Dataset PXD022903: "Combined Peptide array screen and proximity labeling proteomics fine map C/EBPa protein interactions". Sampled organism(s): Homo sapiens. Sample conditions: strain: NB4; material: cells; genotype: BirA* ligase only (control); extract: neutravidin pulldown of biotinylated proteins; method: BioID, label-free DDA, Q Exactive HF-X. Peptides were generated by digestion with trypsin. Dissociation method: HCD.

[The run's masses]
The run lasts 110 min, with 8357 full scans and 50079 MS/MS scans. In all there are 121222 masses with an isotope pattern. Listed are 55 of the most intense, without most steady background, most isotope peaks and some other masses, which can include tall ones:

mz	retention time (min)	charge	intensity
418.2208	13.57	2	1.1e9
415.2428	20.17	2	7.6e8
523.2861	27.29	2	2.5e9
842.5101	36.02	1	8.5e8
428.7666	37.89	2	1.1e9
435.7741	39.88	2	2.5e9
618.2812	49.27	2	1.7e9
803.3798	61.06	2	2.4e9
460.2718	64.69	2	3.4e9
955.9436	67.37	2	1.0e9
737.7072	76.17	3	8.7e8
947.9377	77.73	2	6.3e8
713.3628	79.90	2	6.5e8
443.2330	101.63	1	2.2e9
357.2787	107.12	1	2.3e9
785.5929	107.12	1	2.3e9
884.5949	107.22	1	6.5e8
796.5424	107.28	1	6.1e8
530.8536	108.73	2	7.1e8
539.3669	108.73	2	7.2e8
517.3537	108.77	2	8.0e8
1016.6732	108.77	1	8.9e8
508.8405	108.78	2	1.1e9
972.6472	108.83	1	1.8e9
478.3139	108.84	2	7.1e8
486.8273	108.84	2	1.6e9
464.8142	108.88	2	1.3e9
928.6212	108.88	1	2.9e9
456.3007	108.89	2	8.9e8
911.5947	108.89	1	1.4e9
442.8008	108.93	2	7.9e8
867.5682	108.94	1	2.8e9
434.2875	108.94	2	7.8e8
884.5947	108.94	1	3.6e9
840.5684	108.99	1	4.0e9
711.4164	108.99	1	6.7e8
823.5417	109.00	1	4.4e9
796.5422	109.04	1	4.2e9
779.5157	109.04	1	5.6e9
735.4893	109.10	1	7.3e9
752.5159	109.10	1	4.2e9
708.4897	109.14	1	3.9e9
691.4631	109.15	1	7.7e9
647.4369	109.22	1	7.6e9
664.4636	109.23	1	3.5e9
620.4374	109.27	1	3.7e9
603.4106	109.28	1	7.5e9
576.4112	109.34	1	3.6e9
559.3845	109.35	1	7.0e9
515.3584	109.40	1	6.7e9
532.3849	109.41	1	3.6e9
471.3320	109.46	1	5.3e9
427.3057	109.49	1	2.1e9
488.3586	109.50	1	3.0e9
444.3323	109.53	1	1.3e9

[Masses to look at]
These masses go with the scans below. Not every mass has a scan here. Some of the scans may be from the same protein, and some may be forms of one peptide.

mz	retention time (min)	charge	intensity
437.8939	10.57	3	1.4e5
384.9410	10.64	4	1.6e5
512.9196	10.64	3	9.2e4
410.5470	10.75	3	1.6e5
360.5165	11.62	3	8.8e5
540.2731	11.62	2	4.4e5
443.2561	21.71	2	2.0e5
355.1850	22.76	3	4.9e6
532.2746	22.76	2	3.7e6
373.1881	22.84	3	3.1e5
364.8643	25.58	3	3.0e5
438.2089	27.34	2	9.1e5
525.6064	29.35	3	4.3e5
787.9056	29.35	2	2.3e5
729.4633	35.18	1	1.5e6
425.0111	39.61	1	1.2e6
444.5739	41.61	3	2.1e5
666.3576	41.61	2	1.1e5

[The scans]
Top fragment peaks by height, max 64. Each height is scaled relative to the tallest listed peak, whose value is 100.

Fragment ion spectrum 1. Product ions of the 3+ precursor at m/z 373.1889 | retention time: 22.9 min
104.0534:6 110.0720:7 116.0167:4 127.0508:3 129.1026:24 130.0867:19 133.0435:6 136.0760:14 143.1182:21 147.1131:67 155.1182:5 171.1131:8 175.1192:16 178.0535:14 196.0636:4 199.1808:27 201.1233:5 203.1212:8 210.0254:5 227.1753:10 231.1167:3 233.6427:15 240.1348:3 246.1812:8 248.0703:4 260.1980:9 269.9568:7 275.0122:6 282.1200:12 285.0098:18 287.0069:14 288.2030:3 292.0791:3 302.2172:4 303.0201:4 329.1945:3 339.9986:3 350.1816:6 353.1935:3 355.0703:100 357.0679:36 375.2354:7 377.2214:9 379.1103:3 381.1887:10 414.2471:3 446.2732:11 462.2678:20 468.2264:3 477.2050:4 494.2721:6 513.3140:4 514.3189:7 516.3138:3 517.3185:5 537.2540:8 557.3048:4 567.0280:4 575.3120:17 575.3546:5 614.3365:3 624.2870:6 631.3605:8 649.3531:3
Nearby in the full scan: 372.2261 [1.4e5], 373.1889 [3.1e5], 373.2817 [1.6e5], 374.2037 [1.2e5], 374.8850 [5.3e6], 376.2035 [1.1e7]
Sequence: GSHVLSC(cam)MVK, 99%
From: Tyrosine-protein kinase BAZ1B (BAZ1B, Q9UIG0)
Matched peaks:
ion	m/z
imm M	104.0534
imm H	110.0720
b2-18	127.0508
y1-18	129.1026
y1-17	130.0867
imm C(cam)	133.0435
y1	147.1131
y2	246.1812
b3	282.1200
a4	353.1935
y3	377.2214
int. SC(cam)M	379.1103
b4	381.1887
b5	494.2721
y4	537.2540
y5	624.2870

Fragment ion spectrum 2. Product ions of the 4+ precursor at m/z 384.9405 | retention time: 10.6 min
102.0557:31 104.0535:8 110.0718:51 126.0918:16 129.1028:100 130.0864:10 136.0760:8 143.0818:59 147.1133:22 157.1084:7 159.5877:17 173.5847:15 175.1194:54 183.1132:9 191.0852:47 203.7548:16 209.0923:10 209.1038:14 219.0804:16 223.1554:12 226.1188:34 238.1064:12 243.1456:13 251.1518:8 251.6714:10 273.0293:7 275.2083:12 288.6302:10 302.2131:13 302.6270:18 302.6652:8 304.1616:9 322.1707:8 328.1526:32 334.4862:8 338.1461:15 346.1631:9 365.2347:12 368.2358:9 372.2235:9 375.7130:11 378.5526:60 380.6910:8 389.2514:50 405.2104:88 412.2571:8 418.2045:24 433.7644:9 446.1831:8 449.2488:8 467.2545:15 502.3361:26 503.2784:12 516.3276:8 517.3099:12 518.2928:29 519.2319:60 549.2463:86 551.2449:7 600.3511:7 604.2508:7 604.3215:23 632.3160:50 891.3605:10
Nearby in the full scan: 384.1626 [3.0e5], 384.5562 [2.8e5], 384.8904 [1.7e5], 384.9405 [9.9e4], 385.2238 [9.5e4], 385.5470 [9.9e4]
Sequence: HAHEEATDKITER, 99%
From: Dedicator of cytokinesis protein 2 (DOCK2, Q92608)
Matched peaks:
ion	m/z
imm E	102.0557
imm H	110.0718
y1-18	157.1084
b3(2+)	173.5847
y1	175.1194
b2	209.1038
b4(2+)	238.1064
b5(2+)	302.6270
y2	304.1616
b3-18	328.1526
b6(2+)	338.1461
b3	346.1631
y3	405.2104
b8(2+)	446.1831
y8(2+)	467.2545
y4	518.2928
b5	604.2508
b8	891.3605

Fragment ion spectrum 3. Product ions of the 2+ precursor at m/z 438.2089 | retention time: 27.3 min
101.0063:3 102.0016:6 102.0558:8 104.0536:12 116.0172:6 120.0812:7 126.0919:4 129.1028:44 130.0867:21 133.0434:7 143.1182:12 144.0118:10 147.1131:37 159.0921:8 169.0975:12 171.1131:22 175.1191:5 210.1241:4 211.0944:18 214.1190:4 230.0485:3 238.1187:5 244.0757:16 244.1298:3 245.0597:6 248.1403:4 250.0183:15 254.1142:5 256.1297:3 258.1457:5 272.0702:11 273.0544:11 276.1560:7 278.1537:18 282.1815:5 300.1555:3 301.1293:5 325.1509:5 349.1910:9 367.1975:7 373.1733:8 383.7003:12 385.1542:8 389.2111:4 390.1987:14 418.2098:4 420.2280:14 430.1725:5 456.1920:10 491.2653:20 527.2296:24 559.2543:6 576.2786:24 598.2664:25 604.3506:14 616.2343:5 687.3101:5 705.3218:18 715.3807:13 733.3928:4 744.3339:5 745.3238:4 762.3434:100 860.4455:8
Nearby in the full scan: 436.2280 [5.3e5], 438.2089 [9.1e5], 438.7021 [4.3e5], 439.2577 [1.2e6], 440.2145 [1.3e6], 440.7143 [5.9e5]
Sequence: C(cam)E(-h2o)LAAAMK, 90%
From: Lysozyme C (LYZ, P00698, Gallus gallus), a common contaminant
Matched peaks:
ion	m/z
imm M	104.0536
y1-18	129.1028
y1-17	130.0867
a1	133.0434
y1	147.1131
int. AAA	214.1190
a2	244.0757
b2	272.0702
y2	278.1537
y3	349.1910
int. E(-h2o)LAA	367.1975
b3	385.1542
y4	420.2280
b4	456.1920
y5	491.2653
b5	527.2296
b6	598.2664
y6	604.3506
y7	715.3807

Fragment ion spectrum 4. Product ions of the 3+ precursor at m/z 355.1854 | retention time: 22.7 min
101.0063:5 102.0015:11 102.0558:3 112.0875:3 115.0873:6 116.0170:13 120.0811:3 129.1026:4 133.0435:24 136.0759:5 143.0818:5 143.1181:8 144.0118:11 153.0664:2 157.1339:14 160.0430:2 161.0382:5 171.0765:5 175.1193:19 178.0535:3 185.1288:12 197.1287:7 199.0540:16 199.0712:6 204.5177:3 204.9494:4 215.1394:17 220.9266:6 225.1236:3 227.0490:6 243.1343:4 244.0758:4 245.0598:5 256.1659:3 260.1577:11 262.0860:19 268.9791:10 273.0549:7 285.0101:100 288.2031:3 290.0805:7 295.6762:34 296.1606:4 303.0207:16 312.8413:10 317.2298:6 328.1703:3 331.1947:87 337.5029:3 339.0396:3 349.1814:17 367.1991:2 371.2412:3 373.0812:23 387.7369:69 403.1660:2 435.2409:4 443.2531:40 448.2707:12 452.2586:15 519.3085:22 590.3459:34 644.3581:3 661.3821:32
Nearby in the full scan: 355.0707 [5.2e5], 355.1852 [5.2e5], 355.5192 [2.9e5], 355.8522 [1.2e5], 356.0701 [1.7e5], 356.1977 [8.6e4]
Sequence: C(cam)ELAAAMK(me)R, 90%
From: Lysozyme C (LYZ, P00698, Gallus gallus), a common contaminant
Matched peaks:
ion	m/z
imm E	102.0558
imm R-17	112.0875
int. AA-28	115.0873
a1	133.0435
int. AA	143.0818
int. LA-28	157.1339
y1	175.1193
int. LA	185.1288
int. EL-28	215.1394
int. EL-18	225.1236
int. EL	243.1343
int. LAA	256.1659
y4(2+)	260.1577
a2	262.0860
b2	290.0805
y5(2+)	295.6762
y2	317.2298
y6(2+)	331.1947
precursor-18(3+)	349.1814
y7(2+)	387.7369
b3	403.1660
y8-18(2+)	443.2531
y3	448.2707
y8(2+)	452.2586
y4	519.3085
y5	590.3459
y6-17	644.3581
y6	661.3821

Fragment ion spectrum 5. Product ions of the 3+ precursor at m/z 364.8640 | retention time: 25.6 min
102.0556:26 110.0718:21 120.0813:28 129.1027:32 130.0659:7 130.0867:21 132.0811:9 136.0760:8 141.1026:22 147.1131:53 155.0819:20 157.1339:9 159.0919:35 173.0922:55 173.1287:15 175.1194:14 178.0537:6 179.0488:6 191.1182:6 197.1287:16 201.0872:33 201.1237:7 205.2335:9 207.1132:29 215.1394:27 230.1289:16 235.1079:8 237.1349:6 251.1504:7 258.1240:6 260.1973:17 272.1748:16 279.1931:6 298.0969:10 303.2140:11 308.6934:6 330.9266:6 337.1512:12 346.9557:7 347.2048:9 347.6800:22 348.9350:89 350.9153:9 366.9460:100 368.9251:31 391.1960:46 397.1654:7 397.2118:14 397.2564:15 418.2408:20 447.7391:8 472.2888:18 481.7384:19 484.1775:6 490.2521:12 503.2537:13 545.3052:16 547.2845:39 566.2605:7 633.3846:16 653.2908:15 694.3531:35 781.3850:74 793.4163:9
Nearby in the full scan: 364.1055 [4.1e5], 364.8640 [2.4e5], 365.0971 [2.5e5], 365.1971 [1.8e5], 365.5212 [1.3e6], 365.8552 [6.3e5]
Sequence: LWC(cam)HVHLK, 99%
From: Tyrosine-protein kinase BAZ1B (BAZ1B, Q9UIG0)
Matched peaks:
ion	m/z
imm H	110.0718
y1-18	129.1027
y1-17	130.0867
y1	147.1131
imm W	159.0919
y2	260.1973
a2	272.1748
y6(2+)	397.2118
y3	397.2564
y7-17(2+)	481.7384
y7(2+)	490.2521
y5	633.3846
y6	793.4163

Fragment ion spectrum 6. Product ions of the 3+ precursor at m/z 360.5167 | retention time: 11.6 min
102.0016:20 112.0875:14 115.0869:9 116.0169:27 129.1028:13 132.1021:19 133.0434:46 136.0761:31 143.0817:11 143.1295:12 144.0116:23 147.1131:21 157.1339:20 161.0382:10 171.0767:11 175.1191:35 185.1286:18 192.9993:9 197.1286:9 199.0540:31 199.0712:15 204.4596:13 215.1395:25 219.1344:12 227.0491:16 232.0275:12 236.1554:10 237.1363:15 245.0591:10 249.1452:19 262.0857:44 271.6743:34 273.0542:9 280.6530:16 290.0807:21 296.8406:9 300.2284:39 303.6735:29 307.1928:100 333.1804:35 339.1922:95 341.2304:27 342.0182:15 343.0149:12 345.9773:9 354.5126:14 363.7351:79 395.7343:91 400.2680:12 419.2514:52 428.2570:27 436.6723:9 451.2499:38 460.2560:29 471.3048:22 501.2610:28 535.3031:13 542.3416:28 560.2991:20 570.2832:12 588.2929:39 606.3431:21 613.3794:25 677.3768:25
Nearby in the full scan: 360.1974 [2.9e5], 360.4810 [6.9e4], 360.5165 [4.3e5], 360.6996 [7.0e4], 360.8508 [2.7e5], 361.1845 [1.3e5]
Relative to scan 4, this peptide measures about 15.99 Da heavier. Recurring here: scan 4's b2 and y1. Moved by the same mass, divided by the ion's charge: that scan's y4 to 535.3031, y5 to 606.3431, y5(2+) to 303.6735, y6 to 677.3768, y6(2+) to 339.1922.
Sequence: C(cam)ELAAAM(ox)K(me)R, 90%
From: Lysozyme C (LYZ, P00698, Gallus gallus), a common contaminant
Matched peaks:
ion	m/z
imm R-17	112.0875
a1	133.0434
y1	175.1191
a2	262.0857
y5-64(2+)	271.6743
b2	290.0807
y5(2+)	303.6735
y6-64(2+)	307.1928
y6(2+)	339.1922
precursor-18(3+)	354.5126
y7-64(2+)	363.7351
y7(2+)	395.7343
y3-64	400.2680
y8-64(2+)	428.2570
y8-18(2+)	451.2499
y8(2+)	460.2560
y4-64	471.3048
y4	535.3031
y5-64	542.3416
y5	606.3431
y6-64	613.3794
y6	677.3768

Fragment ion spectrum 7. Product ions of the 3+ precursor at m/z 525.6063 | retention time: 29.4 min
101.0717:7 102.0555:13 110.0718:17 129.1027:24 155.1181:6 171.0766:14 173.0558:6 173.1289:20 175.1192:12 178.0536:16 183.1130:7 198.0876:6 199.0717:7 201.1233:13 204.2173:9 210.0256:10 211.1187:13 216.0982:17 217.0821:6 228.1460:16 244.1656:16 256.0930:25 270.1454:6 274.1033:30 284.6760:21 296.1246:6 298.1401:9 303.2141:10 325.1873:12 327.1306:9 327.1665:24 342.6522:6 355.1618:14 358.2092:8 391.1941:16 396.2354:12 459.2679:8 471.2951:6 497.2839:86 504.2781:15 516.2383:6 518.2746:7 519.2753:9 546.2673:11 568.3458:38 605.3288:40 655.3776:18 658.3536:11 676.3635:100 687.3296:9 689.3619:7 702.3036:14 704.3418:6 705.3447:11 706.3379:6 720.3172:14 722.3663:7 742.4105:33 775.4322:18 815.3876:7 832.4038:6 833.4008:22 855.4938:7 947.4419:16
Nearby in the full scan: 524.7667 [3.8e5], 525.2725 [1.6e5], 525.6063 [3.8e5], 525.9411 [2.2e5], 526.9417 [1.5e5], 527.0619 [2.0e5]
Sequence: SKTDNSSLSSPLNPK, 99%
From: Tyrosine-protein kinase BAZ1B (BAZ1B, Q9UIG0)
Matched peaks:
ion	m/z
y1-18	129.1027
y2	244.1656
y5(2+)	284.6760
int. PLN	325.1873
y3	358.2092
y4	471.2951
y5	568.3458
y6	655.3776
b7-18	702.3036
b14-17(2+)	706.3379
b7	720.3172
y7	742.4105
b8-18	815.3876
b8	833.4008
y8	855.4938
Another precursor seems to contribute: GDTVATLSER (2+), giving b2 173.0558, y1 175.1192, b3 274.1033, y3 391.1941, y4 504.2781, y5 605.3288, y6 676.3635, y7 775.4322

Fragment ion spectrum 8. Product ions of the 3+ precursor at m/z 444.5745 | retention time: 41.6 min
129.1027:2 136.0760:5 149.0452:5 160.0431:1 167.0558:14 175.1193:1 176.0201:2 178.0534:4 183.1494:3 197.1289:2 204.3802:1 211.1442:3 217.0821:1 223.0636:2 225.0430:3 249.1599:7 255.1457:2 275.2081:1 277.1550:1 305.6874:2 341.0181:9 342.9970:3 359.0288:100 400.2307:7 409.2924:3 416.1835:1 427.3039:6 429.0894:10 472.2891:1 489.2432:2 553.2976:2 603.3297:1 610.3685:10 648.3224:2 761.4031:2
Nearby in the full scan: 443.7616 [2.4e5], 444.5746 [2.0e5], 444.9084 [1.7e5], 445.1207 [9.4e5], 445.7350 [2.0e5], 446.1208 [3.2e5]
Sequence: QLLSELDEEKK, 90%
From: SH3 domain-containing kinase-binding protein 1 (SH3KBP1, Q96B97)
Matched peaks:
ion	m/z
y1-18	129.1027
y2	275.2081
y8(2+)	489.2432
b5-18	553.2976
y5	648.3224
y6	761.4031

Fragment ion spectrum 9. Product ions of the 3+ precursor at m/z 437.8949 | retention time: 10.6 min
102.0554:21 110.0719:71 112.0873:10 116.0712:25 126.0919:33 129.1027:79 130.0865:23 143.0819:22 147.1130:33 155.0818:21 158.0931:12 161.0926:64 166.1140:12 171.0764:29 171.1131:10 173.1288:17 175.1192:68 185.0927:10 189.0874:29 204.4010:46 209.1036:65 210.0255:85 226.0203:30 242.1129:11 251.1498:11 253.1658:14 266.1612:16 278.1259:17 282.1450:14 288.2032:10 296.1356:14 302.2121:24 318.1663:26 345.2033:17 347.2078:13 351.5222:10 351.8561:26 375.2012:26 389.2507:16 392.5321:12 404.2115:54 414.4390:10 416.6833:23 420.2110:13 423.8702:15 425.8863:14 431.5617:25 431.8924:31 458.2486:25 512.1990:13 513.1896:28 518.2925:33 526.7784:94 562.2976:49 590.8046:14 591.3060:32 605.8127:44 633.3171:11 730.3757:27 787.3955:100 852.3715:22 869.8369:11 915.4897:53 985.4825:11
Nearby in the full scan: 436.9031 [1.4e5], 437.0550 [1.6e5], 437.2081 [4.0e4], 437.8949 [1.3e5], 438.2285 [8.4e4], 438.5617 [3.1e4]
Sequence: TSAHKGPDETLR, 99%
From: Bifunctional phosphoribosylaminoimidazole carboxylase/phosphoribosylaminoimidazole succinocarboxamide synthetase (PAICS, P22234)
Matched peaks:
ion	m/z
imm E	102.0554
imm H	110.0719
imm R-17	112.0873
int. GP	155.0818
y1-17	158.0931
a2	161.0926
b2-18	171.0764
y1	175.1192
b2	189.0874
int. AH	209.1036
b3-18	242.1129
int. HK	266.1612
int. SAH-18	278.1259
y2	288.2032
int. SAH	296.1356
y9(3+)	351.5222
y10(3+)	375.2012
y3	389.2507
y11(3+)	404.2115
precursor-18(3+)	431.8924
y8(2+)	458.2486
y4	518.2925
y9(2+)	526.7784
y10(2+)	562.2976
y11(2+)	605.8127
y5	633.3171
y6	730.3757
y7	787.3955
y8	915.4897

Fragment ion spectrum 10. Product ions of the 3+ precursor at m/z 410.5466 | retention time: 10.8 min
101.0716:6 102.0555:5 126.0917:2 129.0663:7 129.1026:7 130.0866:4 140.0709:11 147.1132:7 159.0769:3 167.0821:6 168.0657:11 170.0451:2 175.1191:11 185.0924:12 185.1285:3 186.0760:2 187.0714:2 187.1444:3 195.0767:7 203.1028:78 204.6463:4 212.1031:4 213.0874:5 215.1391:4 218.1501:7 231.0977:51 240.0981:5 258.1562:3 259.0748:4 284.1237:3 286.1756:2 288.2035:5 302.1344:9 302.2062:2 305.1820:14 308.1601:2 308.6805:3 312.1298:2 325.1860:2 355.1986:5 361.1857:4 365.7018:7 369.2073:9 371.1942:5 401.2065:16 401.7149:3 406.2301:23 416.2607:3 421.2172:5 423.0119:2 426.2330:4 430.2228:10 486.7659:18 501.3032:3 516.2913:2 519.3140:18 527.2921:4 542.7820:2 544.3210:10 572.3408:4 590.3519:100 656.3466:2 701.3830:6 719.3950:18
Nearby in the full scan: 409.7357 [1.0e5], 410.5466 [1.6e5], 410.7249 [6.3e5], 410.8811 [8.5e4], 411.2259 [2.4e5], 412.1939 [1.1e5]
Sequence: EQLENTPSRR, 90%
From: Cyclin-T2 (CCNT2, O60583)
Matched peaks:
ion	m/z
imm Q	101.0716
a1	102.0555
y1	175.1191
b2-18	240.0981
y4(2+)	258.1562
y5(2+)	308.6805
y6(2+)	365.7018
b3	371.1942
y7-18(2+)	421.2172
y7(2+)	430.2228
y8(2+)	486.7659
Another precursor seems to contribute: TEALTSAK (2+), giving y1 147.1132, y2 218.1501, b2 231.0977, b3 302.1344, y3 305.1820, y4 406.2301, y5 519.3140, y6 590.3519, y7 719.3950

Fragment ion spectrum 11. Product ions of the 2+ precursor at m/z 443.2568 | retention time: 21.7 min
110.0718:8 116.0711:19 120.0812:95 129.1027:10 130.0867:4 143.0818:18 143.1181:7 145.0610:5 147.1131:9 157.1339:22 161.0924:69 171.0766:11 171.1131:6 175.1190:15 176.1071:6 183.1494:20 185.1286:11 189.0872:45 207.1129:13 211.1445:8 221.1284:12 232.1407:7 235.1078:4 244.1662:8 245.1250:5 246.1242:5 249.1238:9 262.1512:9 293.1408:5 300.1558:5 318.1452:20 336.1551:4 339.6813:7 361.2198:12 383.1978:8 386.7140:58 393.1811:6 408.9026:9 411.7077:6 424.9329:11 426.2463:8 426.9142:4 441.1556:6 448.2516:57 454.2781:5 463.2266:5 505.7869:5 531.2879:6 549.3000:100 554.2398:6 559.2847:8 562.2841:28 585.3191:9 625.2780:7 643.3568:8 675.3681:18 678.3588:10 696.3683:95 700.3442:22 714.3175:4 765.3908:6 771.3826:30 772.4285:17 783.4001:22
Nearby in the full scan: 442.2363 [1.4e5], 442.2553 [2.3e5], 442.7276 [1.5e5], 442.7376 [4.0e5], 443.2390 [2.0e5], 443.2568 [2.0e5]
Sequence: IPIANTEK, 95%
From: Cyclin-T2 (CCNT2, O60583)
Matched peaks:
ion	m/z
y1-18	129.1027
y1-17	130.0867
y1	147.1131
a2	183.1494
b2	211.1445
y4(2+)	246.1242
y7(2+)	386.7140
y5	562.2841
y6	675.3681
y7	772.4285
Another precursor seems to contribute: IADMGHLK (2+), giving b2 185.1286, b3 300.1558, y4 454.2781, y5 585.3191, b6 625.2780, y6 700.3442, y7 771.3826

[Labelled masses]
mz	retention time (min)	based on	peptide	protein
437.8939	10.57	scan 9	TSAHKGPDETLR	PAICS
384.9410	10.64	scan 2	HAHEEATDKITER	DOCK2
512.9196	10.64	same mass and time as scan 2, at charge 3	HAHEEATDKITER	DOCK2
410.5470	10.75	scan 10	EQLENTPSRR	CCNT2
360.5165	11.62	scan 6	C(cam)ELAAAM(ox)K(me)R	LYZ of Gallus gallus, a contaminant
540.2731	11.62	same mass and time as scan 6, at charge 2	C(cam)ELAAAM(ox)K(me)R	LYZ of Gallus gallus, a contaminant
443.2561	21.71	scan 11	IPIANTEK	CCNT2
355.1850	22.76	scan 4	C(cam)ELAAAMK(me)R	LYZ of Gallus gallus, a contaminant
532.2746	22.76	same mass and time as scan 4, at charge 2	C(cam)ELAAAMK(me)R	LYZ of Gallus gallus, a contaminant
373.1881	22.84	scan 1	GSHVLSC(cam)MVK	BAZ1B
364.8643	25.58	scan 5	LWC(cam)HVHLK	BAZ1B
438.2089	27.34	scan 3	C(cam)E(-h2o)LAAAMK	LYZ of Gallus gallus, a contaminant
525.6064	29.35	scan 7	SKTDNSSLSSPLNPK	BAZ1B
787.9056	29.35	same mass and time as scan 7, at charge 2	SKTDNSSLSSPLNPK	BAZ1B
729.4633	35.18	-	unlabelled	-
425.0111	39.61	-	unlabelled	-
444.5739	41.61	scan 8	QLLSELDEEKK	SH3KBP1
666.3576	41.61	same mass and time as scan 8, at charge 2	QLLSELDEEKK	SH3KBP1

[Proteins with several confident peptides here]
- Scans 1, 5 and 7: 3 peptides of Tyrosine-protein kinase BAZ1B (BAZ1B, Q9UIG0). These scans cover residues 321-343 and 1422-1431 of its 1483 residues.
- Scans 3, 4 and 6: 2 peptides of Lysozyme C (LYZ, P00698, Gallus gallus), a common contaminant. These scans cover residues 24-32 of its 147 residues.
- Scans 10 and 11: 2 peptides of Cyclin-T2 (CCNT2, O60583). These scans cover residues 16-25 and 486-493 of its 730 residues.